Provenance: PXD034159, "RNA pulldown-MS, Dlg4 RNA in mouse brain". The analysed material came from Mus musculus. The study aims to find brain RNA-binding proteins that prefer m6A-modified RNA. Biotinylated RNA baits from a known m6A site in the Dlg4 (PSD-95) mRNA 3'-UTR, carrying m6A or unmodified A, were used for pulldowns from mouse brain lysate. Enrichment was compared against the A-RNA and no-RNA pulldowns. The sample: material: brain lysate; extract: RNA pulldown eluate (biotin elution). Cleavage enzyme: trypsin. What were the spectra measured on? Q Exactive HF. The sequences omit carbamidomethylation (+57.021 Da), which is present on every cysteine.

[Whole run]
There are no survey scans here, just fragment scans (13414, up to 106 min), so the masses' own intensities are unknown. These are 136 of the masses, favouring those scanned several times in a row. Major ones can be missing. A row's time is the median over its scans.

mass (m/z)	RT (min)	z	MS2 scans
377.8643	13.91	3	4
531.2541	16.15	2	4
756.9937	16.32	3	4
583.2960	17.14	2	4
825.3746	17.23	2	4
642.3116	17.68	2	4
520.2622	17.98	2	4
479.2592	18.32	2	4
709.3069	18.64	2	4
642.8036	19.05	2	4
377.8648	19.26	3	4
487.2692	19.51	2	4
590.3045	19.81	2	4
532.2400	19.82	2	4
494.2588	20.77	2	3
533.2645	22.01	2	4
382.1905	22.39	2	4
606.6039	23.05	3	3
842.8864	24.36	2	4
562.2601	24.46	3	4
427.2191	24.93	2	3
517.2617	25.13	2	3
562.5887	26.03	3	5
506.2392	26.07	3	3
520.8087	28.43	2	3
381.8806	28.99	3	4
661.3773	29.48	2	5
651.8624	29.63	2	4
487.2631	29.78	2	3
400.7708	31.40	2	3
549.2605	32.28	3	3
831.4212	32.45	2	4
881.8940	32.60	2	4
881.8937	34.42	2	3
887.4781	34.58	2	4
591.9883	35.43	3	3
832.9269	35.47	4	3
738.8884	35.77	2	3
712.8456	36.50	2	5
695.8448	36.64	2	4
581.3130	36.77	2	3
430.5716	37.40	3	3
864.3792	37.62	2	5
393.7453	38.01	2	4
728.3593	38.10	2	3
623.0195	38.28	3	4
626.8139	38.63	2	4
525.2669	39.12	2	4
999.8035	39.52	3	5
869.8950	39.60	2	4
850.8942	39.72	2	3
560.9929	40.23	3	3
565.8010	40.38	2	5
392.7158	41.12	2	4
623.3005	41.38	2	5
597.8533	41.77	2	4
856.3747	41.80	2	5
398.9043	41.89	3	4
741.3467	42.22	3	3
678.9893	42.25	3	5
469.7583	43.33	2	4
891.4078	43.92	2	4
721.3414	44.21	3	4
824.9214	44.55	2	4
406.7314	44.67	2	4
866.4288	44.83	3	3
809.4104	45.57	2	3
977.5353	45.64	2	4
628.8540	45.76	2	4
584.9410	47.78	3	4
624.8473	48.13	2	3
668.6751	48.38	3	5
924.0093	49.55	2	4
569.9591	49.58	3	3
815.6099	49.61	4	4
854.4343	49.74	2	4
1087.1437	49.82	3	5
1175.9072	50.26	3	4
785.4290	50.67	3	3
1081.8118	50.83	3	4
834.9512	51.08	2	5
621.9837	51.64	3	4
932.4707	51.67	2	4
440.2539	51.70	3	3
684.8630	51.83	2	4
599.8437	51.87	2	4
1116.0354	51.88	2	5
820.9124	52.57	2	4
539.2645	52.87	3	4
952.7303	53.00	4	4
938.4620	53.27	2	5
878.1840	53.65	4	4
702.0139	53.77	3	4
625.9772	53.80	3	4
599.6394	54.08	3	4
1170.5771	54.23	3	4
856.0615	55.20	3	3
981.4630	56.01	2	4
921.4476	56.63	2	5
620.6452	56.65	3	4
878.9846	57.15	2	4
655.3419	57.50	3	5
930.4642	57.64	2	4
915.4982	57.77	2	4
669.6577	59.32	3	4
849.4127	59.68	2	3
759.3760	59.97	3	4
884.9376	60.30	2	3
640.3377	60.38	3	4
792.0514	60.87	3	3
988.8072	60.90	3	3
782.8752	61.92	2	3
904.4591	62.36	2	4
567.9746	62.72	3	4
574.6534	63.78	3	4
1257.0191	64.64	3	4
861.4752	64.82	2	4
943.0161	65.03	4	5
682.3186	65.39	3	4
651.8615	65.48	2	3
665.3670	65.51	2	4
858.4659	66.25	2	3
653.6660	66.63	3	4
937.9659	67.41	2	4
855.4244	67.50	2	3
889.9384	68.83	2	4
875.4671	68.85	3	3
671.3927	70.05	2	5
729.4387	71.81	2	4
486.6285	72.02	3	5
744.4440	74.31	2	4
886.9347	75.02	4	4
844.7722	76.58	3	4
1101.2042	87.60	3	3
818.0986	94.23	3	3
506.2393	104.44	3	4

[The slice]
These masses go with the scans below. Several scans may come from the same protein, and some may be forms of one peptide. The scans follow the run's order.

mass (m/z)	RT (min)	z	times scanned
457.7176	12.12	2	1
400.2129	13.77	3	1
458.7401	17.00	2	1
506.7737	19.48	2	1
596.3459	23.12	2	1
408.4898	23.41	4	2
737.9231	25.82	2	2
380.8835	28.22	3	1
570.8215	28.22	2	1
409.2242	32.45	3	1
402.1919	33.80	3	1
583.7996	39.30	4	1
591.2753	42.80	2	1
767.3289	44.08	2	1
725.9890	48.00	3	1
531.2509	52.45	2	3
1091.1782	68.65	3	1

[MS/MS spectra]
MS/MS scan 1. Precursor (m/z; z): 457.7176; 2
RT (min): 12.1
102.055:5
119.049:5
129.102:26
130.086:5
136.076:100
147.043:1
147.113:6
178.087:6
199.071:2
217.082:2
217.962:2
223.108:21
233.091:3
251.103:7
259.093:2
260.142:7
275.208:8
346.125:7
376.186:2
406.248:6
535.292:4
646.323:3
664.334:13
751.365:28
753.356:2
Suggested sequence: YSEEMKK
Reliability: almost certain
Lower-ranked matches: none found
Peak identities: 102.055 is Imm-E, 129.102 is y(1)-18, 130.086 is y(1)-17, 136.076 is Imm-Y, 147.113 is y(1), 199.071 is int(SE-18), 217.082 is int(SE), 223.108 is a(2), 233.091 is b(2)-18, 251.103 is b(2), 259.093 is int(EE), 260.142 is int(MK), 275.208 is y(2), 346.125 is int(SEE), 376.186 is y(6)^2, 406.248 is y(3), 535.292 is y(4), 646.323 is y(5)-18, 664.334 is y(5), 751.365 is y(6)

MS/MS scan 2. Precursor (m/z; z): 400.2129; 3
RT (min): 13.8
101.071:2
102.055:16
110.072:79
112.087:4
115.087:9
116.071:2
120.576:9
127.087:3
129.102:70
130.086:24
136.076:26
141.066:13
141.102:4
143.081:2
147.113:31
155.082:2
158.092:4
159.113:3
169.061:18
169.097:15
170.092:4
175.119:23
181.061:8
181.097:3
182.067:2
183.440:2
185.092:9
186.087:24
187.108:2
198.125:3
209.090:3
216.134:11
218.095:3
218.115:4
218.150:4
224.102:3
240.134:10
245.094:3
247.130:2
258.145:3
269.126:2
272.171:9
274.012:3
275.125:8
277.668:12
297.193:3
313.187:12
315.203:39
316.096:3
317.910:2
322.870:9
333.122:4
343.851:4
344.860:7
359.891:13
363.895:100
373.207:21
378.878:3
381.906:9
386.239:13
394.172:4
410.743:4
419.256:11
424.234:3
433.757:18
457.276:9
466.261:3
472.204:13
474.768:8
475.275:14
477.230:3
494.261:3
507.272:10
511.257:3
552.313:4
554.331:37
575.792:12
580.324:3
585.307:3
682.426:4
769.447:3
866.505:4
Suggested sequence: ANM(+15.99)PSKPAAPAK
Reliability: almost certain
Lower-ranked matches: none found
Peak identities: 129.102 is y(1)-18, 130.086 is y(1)-17, 147.113 is y(1), 158.092 is a(2), 169.061 is b(2)-17, 186.087 is b(2), 218.150 is y(2), 240.134 is int(PAA), 269.126 is b(3)-64, 277.668 is y(6)^2, 297.193 is y(3)-18, 313.187 is int(PSK), 315.203 is y(3), 316.096 is b(3)-17, 333.122 is b(3), 378.878 is p-64^3, 386.239 is y(4), 433.757 is y(9)^2, 457.276 is y(5), 475.275 is y(10)-64^2, 507.272 is y(10)^2, 552.313 is int(PSKPAA), 554.331 is y(6), 682.426 is y(7), 769.447 is y(8), 866.505 is y(9)

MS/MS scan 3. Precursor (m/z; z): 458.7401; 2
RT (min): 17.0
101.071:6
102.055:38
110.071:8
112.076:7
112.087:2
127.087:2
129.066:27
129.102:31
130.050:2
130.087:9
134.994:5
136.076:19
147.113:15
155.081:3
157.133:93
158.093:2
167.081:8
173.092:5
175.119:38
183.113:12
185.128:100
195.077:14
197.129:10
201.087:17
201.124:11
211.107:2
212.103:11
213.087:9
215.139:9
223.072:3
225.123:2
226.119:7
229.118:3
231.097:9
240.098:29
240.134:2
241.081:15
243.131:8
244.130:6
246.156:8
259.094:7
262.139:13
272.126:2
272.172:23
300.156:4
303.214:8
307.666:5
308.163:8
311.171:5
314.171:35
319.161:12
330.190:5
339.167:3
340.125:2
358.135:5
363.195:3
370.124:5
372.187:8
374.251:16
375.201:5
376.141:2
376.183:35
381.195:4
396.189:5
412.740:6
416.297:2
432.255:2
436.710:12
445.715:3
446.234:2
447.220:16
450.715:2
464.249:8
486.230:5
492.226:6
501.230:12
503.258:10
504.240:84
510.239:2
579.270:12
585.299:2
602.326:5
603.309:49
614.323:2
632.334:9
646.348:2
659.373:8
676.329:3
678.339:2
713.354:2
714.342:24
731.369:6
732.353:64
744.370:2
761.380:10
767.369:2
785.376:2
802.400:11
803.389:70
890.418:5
Suggested sequence: IAEVGAGGN(+0.98)K
Reliability: almost certain
Lower-ranked matches: none found
Peak identities: 101.071 is int(GA-28), 102.055 is Imm-E, 129.066 is int(GA), 129.102 is y(1)-18, 130.087 is y(1)-17, 147.113 is y(1), 157.133 is a(2), 173.092 is int(AE-28), 185.128 is b(2), 201.087 is int(AE), 201.124 is int(EV-28), 211.107 is int(EV-18), 229.118 is int(EV), 244.130 is y(2)-18, 262.139 is y(2), 300.156 is int(AEV), 314.171 is b(3), 319.161 is y(3), 376.183 is y(4), 447.220 is y(5), 504.240 is y(6), 603.309 is y(7), 714.342 is y(8)-18, 732.353 is y(8), 785.376 is y(9)-18, 803.389 is y(9)

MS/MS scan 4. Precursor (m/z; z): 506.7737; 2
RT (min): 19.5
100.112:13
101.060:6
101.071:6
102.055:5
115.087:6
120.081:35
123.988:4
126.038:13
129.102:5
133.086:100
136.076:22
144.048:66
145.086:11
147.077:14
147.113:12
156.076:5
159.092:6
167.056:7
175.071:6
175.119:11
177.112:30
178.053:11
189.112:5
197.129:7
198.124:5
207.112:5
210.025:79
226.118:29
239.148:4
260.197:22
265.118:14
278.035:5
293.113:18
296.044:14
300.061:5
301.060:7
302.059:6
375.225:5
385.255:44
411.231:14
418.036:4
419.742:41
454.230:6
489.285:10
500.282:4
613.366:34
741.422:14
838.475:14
Suggested sequence: SSPQLDPLR
Reliability: almost certain
Lower-ranked matches: none found
Peak identities: 101.071 is Imm-Q, 147.077 is a(2), 175.071 is b(2), 175.119 is y(1), 385.255 is y(3), 411.231 is y(7)-17^2, 419.742 is y(7)^2, 454.230 is int(PQLD), 500.282 is y(4), 613.366 is y(5), 741.422 is y(6), 838.475 is y(7)

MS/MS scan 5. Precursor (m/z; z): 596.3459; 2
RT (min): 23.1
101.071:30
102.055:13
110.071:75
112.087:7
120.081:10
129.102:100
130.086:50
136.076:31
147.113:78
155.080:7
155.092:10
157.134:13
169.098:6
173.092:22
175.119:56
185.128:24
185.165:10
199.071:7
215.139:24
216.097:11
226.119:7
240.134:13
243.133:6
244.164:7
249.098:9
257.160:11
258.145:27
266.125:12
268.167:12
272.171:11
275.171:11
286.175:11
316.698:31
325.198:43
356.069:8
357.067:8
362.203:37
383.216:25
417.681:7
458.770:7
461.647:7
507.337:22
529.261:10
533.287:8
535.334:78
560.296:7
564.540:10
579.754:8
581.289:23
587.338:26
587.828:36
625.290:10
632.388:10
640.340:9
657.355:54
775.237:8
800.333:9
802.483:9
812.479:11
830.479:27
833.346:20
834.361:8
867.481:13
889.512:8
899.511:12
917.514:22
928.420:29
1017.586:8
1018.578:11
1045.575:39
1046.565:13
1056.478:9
Suggested sequence: PARPLPPTSQK
Reliability: almost certain
Lower-ranked matches: none found
Peak identities: 101.071 is Imm-Q, 112.087 is Imm-R-17, 129.102 is y(1)-18, 130.086 is y(1)-17, 147.113 is y(1), 169.098 is b(2), 216.097 is int(SQ), 257.160 is y(2)-18, 258.145 is y(2)-17, 275.171 is y(2), 316.698 is b(6)^2, 325.198 is b(3), 362.203 is y(3), 507.337 is a(5), 535.334 is b(5), 587.338 is p-18^2, 587.828 is p-17^2, 632.388 is b(6), 657.355 is y(6), 812.479 is b(8)-18, 830.479 is b(8), 899.511 is b(9)-18, 917.514 is b(9), 1017.586 is a(10), 1045.575 is b(10)

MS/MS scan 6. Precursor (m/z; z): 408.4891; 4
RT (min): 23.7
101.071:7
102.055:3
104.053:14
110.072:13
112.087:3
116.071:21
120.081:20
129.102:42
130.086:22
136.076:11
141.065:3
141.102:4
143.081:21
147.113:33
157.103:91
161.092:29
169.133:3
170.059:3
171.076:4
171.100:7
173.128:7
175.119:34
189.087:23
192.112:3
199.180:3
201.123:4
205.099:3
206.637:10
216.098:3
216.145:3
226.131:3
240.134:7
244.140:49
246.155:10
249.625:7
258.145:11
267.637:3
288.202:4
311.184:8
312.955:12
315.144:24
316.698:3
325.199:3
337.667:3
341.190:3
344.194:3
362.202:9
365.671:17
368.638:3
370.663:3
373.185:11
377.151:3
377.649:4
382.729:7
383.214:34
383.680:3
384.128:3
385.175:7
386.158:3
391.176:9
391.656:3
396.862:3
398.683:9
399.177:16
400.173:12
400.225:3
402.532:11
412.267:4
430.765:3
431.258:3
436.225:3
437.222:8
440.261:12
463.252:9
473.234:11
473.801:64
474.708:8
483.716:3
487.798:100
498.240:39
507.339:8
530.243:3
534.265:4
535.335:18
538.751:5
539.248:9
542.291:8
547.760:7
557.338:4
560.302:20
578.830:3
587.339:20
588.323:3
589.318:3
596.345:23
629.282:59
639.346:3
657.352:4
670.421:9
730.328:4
Compared with scan 5, the neutral mass is about 439.25 Da heavier. Recurring here: scan 5's y(1), y(3) and y(6).
Suggested sequence: RSPVPARPLPPTSQK
Reliability: almost certain
Lower-ranked matches: none found
Peak identities: 101.071 is Imm-Q, 112.087 is Imm-R-17, 129.102 is y(1)-18, 130.086 is y(1)-17, 147.113 is y(1), 171.100 is b(3)^2, 216.145 is a(2), 226.131 is b(2)-18, 244.140 is b(2), 258.145 is y(2)-17, 325.199 is int(PAR), 341.190 is b(3), 344.194 is y(3)-18, 362.202 is y(3), 382.729 is b(7)^2, 412.267 is a(4), 431.258 is b(8)^2, 440.261 is b(4), 463.252 is y(4), 487.798 is b(9)^2, 535.335 is int(PARPL), 542.291 is y(5)-18, 560.302 is y(5), 587.339 is y(11)-18^2, 596.345 is y(11)^2, 639.346 is y(6)-18, 657.352 is y(6)

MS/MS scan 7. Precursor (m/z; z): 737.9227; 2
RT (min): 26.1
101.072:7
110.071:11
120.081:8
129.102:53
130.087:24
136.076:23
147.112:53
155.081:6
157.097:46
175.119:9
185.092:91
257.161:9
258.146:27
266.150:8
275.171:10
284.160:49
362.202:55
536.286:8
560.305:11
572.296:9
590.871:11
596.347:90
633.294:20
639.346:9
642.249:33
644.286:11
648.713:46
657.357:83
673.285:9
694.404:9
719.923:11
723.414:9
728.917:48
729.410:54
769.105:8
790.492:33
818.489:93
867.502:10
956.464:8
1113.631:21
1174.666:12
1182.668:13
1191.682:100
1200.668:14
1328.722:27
Compared with scan 6, the neutral mass is about 156.10 Da lighter. The peaks in common include scan 6's y(1), y(3), y(5), y(6) and y(11)^2. Shifted by that mass: scan 6's b(3) to 185.092 (b(2) here), b(4) to 284.160 (b(3) here).
Suggested sequence: SPVPARPLPPTSQK
Reliability: almost certain
Lower-ranked matches: none found
Peak identities: 101.072 is Imm-Q, 129.102 is y(1)-18, 130.087 is y(1)-17, 147.112 is y(1), 157.097 is a(2), 185.092 is b(2), 257.161 is y(2)-18, 258.146 is y(2)-17, 266.150 is b(3)-18, 275.171 is y(2), 284.160 is b(3), 362.202 is y(3), 560.305 is y(5), 596.347 is y(11)^2, 639.346 is y(6)-18, 657.357 is y(6), 694.404 is y(13)^2, 728.917 is p-18^2, 729.410 is p-17^2, 790.492 is a(8), 818.489 is b(8), 867.502 is y(8), 1113.631 is b(11), 1174.666 is y(11)-17, 1182.668 is b(12)-18, 1191.682 is y(11), 1200.668 is b(12), 1328.722 is b(13)

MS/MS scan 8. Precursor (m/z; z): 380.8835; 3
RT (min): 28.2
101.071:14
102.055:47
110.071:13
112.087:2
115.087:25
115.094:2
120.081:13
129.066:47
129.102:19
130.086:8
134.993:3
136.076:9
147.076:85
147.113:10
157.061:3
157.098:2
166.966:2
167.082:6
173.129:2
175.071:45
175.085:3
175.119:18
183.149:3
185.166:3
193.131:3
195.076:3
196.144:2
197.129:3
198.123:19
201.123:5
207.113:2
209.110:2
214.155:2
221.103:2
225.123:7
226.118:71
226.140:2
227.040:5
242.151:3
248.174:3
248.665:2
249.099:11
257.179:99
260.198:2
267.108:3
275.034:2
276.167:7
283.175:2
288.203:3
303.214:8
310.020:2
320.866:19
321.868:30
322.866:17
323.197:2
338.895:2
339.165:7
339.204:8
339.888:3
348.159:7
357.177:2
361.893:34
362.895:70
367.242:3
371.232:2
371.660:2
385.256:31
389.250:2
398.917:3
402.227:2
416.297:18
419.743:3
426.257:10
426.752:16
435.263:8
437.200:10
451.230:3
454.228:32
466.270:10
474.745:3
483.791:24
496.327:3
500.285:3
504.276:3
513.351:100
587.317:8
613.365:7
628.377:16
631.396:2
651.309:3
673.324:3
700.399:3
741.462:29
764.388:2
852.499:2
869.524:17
Compared with scan 4, this peptide measures about 128.10 Da heavier. Shared peaks include scan 4's b(2). Moved by the same mass: that scan's y(1) to 303.214 (y(2) here), y(3) to 513.351 (y(4) here), y(4) to 628.377 (y(5) here), y(5) to 741.462 (y(6) here), y(6) to 869.524 (y(7) here).
Suggested sequence: SSPQLDPLRK
Reliability: almost certain
Lower-ranked matches: none found
Peak identities: 101.071 is Imm-Q, 112.087 is Imm-R-17, 129.102 is y(1)-18, 130.086 is y(1)-17, 147.076 is a(2), 147.113 is y(1), 157.061 is b(2)-18, 175.071 is b(2), 198.123 is int(PQ-28), 214.155 is int(QL-28), 226.118 is int(PQ), 242.151 is int(QL), 248.665 is y(4)-17^2, 257.179 is y(4)^2, 303.214 is y(2), 339.204 is int(PQL), 357.177 is int(QLD), 371.232 is y(6)^2, 416.297 is y(3), 426.257 is y(7)-18^2, 426.752 is y(7)-17^2, 435.263 is y(7)^2, 454.228 is int(PQLD), 483.791 is y(8)^2, 496.327 is y(4)-17, 513.351 is y(4), 628.377 is y(5), 741.462 is y(6), 852.499 is y(7)-17, 869.524 is y(7)

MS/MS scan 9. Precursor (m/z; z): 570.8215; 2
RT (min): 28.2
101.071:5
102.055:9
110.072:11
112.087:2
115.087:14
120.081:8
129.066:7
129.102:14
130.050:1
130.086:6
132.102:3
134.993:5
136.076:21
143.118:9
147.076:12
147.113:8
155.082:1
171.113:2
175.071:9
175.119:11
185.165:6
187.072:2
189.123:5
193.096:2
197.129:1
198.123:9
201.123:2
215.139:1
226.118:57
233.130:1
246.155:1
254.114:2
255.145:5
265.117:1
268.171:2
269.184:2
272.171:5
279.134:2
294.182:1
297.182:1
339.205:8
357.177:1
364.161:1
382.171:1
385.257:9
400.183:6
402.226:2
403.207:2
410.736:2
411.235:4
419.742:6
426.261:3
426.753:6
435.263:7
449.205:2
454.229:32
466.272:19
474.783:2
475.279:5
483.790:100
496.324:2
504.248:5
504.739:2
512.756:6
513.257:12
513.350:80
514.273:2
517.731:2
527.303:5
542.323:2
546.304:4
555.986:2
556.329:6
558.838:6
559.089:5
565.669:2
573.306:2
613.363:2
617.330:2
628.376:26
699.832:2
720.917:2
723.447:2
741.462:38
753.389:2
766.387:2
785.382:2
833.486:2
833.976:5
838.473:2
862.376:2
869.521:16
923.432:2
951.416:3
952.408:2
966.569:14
Same neutral mass as scan 8, at another charge and at about the same time. The peaks in common include scan 8's b(2), y(1), y(4), y(5), y(6), y(7), y(7)^2 and y(8)^2.
Suggested sequence: SSPQLDPLRK
Reliability: almost certain
Lower-ranked matches: none found
Peak identities: 101.071 is Imm-Q, 112.087 is Imm-R-17, 129.102 is y(1)-18, 130.086 is y(1)-17, 147.076 is a(2), 147.113 is y(1), 175.071 is b(2), 198.123 is int(PQ-28), 226.118 is int(PQ), 254.114 is b(3)-18, 339.205 is int(PQL), 357.177 is int(QLD), 382.171 is b(4)-18, 400.183 is b(4), 426.261 is y(7)-18^2, 426.753 is y(7)-17^2, 435.263 is y(7)^2, 454.229 is int(PQLD), 474.783 is y(8)-18^2, 475.279 is y(8)-17^2, 483.790 is y(8)^2, 496.324 is y(4)-17, 513.350 is y(4), 527.303 is y(9)^2, 628.376 is y(5), 723.447 is y(6)-18, 741.462 is y(6), 869.521 is y(7), 966.569 is y(8)

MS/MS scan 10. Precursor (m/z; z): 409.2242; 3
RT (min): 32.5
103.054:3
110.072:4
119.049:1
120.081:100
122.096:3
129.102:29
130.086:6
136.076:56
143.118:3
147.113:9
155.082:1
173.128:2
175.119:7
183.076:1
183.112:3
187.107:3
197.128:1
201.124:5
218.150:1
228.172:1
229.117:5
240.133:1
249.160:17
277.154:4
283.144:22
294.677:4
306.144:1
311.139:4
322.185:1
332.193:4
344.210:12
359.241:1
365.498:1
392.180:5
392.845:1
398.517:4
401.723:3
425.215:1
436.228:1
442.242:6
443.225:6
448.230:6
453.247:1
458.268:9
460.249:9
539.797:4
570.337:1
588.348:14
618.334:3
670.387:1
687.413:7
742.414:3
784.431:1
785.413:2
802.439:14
Suggested sequence: FYLDVKQNAK
Reliability: almost certain
Lower-ranked matches: none found
Peak identities: 120.081 is Imm-F, 129.102 is y(1)-18, 130.086 is y(1)-17, 136.076 is Imm-Y, 147.113 is y(1), 201.124 is y(2)-17, 218.150 is y(2), 228.172 is int(VK), 229.117 is int(LD), 249.160 is int(YL-28), 277.154 is int(YL), 283.144 is a(2), 294.677 is y(5)^2, 311.139 is b(2), 332.193 is y(3), 344.210 is y(6)^2, 392.180 is int(YLD), 401.723 is y(7)^2, 442.242 is y(4)-18, 443.225 is y(4)-17, 458.268 is y(8)^2, 460.249 is y(4), 539.797 is y(9)^2, 588.348 is y(5), 670.387 is y(6)-17, 687.413 is y(6), 784.431 is y(7)-18, 785.413 is y(7)-17, 802.439 is y(7)

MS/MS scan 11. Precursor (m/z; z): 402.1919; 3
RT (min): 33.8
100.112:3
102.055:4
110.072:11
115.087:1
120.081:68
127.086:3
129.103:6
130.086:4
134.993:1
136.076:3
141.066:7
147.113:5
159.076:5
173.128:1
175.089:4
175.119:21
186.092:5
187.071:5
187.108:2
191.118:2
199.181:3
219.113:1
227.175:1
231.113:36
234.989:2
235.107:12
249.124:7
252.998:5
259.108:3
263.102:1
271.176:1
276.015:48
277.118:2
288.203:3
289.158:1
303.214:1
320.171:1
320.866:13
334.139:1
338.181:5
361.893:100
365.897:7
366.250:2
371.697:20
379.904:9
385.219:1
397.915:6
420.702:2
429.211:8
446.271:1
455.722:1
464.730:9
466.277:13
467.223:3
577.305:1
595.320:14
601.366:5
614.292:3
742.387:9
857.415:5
Suggested sequence: EFADFEYRK
Reliability: almost certain
Lower-ranked matches: none found
Peak identities: 102.055 is a(1), 120.081 is Imm-F, 129.103 is y(1)-18, 130.086 is y(1)-17, 136.076 is Imm-Y, 147.113 is y(1), 249.124 is a(2), 259.108 is b(2)-18, 277.118 is b(2), 289.158 is y(4)-18^2, 303.214 is y(2), 334.139 is int(FAD), 371.697 is y(5)^2, 420.702 is y(6)-17^2, 429.211 is y(6)^2, 455.722 is y(7)-18^2, 464.730 is y(7)^2, 466.277 is y(3), 577.305 is y(4)-18, 595.320 is y(4), 742.387 is y(5), 857.415 is y(6)

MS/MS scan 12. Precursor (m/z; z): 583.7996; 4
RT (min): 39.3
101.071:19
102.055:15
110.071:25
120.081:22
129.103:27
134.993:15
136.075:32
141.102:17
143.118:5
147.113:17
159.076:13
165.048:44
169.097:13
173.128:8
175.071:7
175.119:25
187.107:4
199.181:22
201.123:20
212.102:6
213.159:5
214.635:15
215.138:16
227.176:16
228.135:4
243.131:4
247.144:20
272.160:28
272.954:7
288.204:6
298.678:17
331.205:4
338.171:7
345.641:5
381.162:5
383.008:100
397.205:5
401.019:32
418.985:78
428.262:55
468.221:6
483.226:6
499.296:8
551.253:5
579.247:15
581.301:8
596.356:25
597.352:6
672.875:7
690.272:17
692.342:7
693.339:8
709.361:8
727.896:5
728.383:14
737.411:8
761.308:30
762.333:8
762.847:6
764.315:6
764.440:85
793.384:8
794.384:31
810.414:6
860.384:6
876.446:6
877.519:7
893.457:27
Suggested sequence: SPTM(+15.99)EQAVQTASAHLPAPAPVGR
Reliability: almost certain
Lower-ranked matches: none found
Peak identities: 101.071 is Imm-Q, 102.055 is Imm-E, 110.071 is Imm-H, 175.119 is y(1), 214.635 is y(4)^2, 298.678 is y(6)^2, 331.205 is y(3), 428.262 is y(4), 499.296 is y(5), 596.356 is y(6), 672.875 is y(14)^2, 690.272 is b(6), 727.896 is y(15)-18^2, 728.383 is y(15)-17^2, 761.308 is b(7), 764.440 is y(8), 860.384 is b(8), 877.519 is y(9)

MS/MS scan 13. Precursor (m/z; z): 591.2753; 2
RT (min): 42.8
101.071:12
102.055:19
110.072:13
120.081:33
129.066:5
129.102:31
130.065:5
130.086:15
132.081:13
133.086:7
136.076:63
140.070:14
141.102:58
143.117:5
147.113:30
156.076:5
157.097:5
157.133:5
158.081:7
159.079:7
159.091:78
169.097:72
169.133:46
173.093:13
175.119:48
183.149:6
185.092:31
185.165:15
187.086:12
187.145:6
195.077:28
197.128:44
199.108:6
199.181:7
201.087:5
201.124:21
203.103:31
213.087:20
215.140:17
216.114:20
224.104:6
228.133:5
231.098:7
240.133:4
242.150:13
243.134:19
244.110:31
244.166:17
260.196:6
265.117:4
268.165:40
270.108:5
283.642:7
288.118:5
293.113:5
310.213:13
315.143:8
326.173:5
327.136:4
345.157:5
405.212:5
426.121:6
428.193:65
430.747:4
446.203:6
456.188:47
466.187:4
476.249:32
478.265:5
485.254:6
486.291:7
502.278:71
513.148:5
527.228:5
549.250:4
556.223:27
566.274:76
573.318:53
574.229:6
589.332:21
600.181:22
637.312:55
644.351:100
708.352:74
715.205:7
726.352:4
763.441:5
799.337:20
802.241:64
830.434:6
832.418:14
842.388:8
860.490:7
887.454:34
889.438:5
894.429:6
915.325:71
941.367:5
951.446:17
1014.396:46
Suggested sequence: ETGWAAPFM(+15.99)R
Reliability: almost certain
Lower-ranked matches: none found
Peak identities: 102.055 is a(1), 120.081 is Imm-F, 159.091 is Imm-W, 175.119 is y(1), 203.103 is a(2), 213.087 is b(2)-18, 231.098 is b(2), 240.133 is int(AAP), 270.108 is b(3)-18, 288.118 is b(3), 315.143 is int(GWA), 345.157 is int(TGW), 456.188 is b(4)-18, 502.278 is y(4)-64, 527.228 is b(5)-18, 549.250 is y(4)-17, 566.274 is y(4), 573.318 is y(5)-64, 637.312 is y(5), 644.351 is y(6)-64, 708.352 is y(6), 830.434 is y(7)-64, 842.388 is b(8)-18, 887.454 is y(8)-64, 894.429 is y(7), 951.446 is y(8)

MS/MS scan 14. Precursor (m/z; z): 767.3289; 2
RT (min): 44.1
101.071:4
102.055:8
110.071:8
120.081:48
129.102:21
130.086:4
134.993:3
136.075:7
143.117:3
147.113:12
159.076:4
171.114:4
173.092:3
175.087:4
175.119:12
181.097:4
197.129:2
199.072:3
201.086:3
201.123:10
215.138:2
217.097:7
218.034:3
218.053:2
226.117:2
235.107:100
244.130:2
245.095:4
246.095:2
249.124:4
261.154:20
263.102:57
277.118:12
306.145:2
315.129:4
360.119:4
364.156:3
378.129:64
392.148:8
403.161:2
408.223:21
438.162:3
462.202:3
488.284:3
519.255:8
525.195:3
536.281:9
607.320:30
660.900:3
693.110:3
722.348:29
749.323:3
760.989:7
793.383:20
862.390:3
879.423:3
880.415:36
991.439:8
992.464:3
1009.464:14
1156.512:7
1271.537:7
Suggested sequence: DFDFESAN(+0.98)AQFNK
Reliability: almost certain
Lower-ranked matches: none found
Peak identities: 101.071 is Imm-Q, 102.055 is Imm-E, 120.081 is Imm-F, 129.102 is y(1)-18, 130.086 is y(1)-17, 147.113 is y(1), 159.076 is int(SA), 235.107 is a(2), 244.130 is y(2)-17, 245.095 is b(2)-18, 249.124 is int(FE-28), 261.154 is y(2), 263.102 is b(2), 277.118 is int(FE), 315.129 is int(N(+0.98)AQ), 360.119 is b(3)-18, 378.129 is b(3), 392.148 is int(DFE), 408.223 is y(3), 519.255 is y(4)-17, 525.195 is b(4), 536.281 is y(4), 607.320 is y(5), 722.348 is y(6), 793.383 is y(7), 880.415 is y(8), 991.439 is y(9)-18, 1009.464 is y(9), 1156.512 is y(10)

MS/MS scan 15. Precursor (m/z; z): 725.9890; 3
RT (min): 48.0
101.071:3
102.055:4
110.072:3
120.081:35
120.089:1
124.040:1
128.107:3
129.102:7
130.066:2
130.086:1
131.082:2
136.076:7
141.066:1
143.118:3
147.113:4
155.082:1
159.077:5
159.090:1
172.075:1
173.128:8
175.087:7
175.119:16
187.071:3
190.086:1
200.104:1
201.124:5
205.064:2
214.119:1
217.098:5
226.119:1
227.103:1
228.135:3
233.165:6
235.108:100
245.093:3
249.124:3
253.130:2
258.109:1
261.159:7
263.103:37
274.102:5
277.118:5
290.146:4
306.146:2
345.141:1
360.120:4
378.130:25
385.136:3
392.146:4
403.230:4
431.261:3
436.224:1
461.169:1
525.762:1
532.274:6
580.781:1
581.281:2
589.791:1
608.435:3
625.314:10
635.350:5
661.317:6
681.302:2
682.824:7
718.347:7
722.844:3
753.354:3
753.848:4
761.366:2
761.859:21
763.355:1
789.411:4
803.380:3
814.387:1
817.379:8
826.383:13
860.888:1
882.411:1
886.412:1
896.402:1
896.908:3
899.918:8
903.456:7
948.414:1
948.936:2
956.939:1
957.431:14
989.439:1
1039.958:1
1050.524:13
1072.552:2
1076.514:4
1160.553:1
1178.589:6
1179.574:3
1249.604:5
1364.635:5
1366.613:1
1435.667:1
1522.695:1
Against scan 14, the neutral mass is about 642.30 Da heavier. Shared peaks include that scan's b(2) and b(3). Moved by the same mass: scan 14's y(1) to 789.411 (y(6) here), y(2) to 903.456 (y(7) here), y(3) to 1050.524 (y(8) here), y(4) to 1178.589 (y(9) here), y(5) to 1249.604 (y(10) here).
Suggested sequence: DFDFESAN(+0.98)AQFNKEEIDR
Reliability: almost certain
Lower-ranked matches: none found
Peak identities: 101.071 is Imm-Q, 102.055 is Imm-E, 120.081 is Imm-F, 131.082 is int(SA-28), 141.066 is int(SA-18), 159.077 is int(SA), 175.119 is y(1), 187.071 is int(AN(+0.98)), 200.104 is int(AQ), 235.108 is a(2), 245.093 is b(2)-18, 249.124 is int(FE-28), 258.109 is int(AN(+0.98)A), 263.103 is b(2), 274.102 is int(SAN(+0.98)), 277.118 is int(FE), 290.146 is y(2), 345.141 is int(SAN(+0.98)A), 360.120 is b(3)-18, 378.130 is b(3), 392.146 is int(DFE), 403.230 is y(3), 525.762 is y(8)^2, 532.274 is y(4), 580.781 is y(9)-18^2, 581.281 is y(9)-17^2, 589.791 is y(9)^2, 625.314 is y(10)^2, 661.317 is y(5), 682.824 is y(11)^2, 718.347 is y(12)^2, 753.354 is y(13)-17^2, 761.859 is y(13)^2, 789.411 is y(6), 817.379 is y(14)-18^2, 826.383 is y(14)^2, 899.918 is y(15)^2, 903.456 is y(7), 948.414 is y(16)-18^2, 957.431 is y(16)^2, 1050.524 is y(8), 1160.553 is y(9)-18, 1178.589 is y(9), 1249.604 is y(10), 1364.635 is y(11), 1435.667 is y(12), 1522.695 is y(13)

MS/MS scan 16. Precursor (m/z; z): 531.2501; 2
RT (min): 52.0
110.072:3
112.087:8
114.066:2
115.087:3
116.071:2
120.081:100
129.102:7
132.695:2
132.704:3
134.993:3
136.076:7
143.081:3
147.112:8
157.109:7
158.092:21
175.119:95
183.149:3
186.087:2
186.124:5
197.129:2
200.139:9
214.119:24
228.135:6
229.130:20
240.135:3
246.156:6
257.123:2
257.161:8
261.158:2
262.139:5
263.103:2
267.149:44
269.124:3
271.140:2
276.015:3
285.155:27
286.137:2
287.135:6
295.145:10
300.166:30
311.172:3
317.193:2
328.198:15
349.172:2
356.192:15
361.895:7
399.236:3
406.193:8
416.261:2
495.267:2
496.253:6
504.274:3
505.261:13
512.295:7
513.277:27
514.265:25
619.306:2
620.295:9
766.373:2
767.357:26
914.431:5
Suggested sequence: FFFDVGSN(+0.98)K
Reliability: almost certain
Lower-ranked matches: none found
Peak identities: 120.081 is Imm-F, 129.102 is y(1)-18, 147.112 is y(1), 262.139 is y(2), 267.149 is a(2), 295.145 is b(2), 349.172 is y(3), 406.193 is y(4), 505.261 is y(5), 620.295 is y(6), 767.357 is y(7), 914.431 is y(8)

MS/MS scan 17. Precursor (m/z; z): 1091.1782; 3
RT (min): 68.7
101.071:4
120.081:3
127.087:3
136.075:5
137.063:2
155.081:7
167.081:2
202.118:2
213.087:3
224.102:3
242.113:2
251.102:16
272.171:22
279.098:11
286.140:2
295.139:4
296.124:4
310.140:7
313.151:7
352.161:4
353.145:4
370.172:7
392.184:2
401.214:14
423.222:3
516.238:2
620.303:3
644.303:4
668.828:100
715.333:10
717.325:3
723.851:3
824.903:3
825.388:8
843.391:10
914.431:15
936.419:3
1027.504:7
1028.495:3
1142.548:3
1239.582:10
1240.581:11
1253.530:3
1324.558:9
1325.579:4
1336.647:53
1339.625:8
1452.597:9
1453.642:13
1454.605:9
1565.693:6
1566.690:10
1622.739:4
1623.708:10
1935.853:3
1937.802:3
Suggested sequence: DYLGDFIEHYAQ(+0.98)LGPSQPPDLAQAQDEPR
Reliability: more likely than not
Lower-ranked matches: none found
Peak identities: 101.071 is Imm-Q, 120.081 is Imm-F, 127.087 is int(GP-28), 136.075 is Imm-Y, 155.081 is int(GP), 213.087 is int(PD), 224.102 is int(GPS-18), 242.113 is int(GPS), 251.102 is a(2), 272.171 is y(2), 279.098 is b(2), 286.140 is int(LGD), 295.139 is int(PSQ-18), 310.140 is int(PPD), 313.151 is int(PSQ), 370.172 is int(GPSQ), 392.184 is b(3), 401.214 is y(3), 423.222 is int(PPDL), 516.238 is y(4), 620.303 is y(11)^2, 644.303 is y(5), 668.828 is y(12)^2, 715.333 is y(6), 723.851 is y(13)-18^2, 824.903 is y(15)^2, 825.388 is y(7)-18, 843.391 is y(7), 914.431 is y(8), 1027.504 is y(9), 1142.548 is y(10), 1239.582 is y(11), 1240.581 is y(11) iso1, 1253.530 is b(10), 1336.647 is y(12), 1453.642 is b(12), 1566.690 is b(13), 1623.708 is b(14), 1935.853 is b(17)

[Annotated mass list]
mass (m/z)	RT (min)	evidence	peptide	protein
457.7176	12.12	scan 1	YSEEMKK	Pura
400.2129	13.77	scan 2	ANM(+15.99)PSKPAAPAK	Ckap5
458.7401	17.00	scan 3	IAEVGAGGN(+0.98)K	Pura
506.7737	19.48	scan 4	SSPQLDPLR	Lsm14a
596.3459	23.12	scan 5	PARPLPPTSQK	Lsm14a
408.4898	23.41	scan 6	RSPVPARPLPPTSQK	Lsm14a
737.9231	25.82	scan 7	SPVPARPLPPTSQK	Lsm14a
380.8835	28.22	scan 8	SSPQLDPLRK	Lsm14a
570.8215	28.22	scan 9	SSPQLDPLRK	Lsm14a
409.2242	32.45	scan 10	FYLDVKQNAK	Pura (or a close relative)
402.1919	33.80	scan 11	EFADFEYRK	Lsm14a
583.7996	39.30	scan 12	SPTM(+15.99)EQAVQTASAHLPAPAPVGR	Lsm14a
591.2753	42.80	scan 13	ETGWAAPFM(+15.99)R	Syp
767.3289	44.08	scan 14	DFDFESAN(+0.98)AQFNK	Lsm14a
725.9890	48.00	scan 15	DFDFESAN(+0.98)AQFNKEEIDR	Lsm14a
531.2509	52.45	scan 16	FFFDVGSN(+0.98)K	Pura
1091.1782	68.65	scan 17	DYLGDFIEHYAQ(+0.98)LGPSQPPDLAQAQDEPR (uncertain)	Pura, if the peptide is right

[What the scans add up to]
- Scans 1, 3, 10 and 16: 4 peptides of Transcriptional activator protein Pur-alpha (Pura, P42669). These scans cover residues 72-81, 87-96, 230-238 and 273-279 of its 321 residues. 1 of the peptides could also come from a close relative. Scan 17 may belong here too.
- Scans 4, 5, 6, 7, 8, 9, 11, 12, 14 and 15: 9 peptides of Protein LSM14 homolog A (Lsm14a, Q8K2F8). These scans cover residues 182-229, 294-311 and 448-456 of its 462 residues.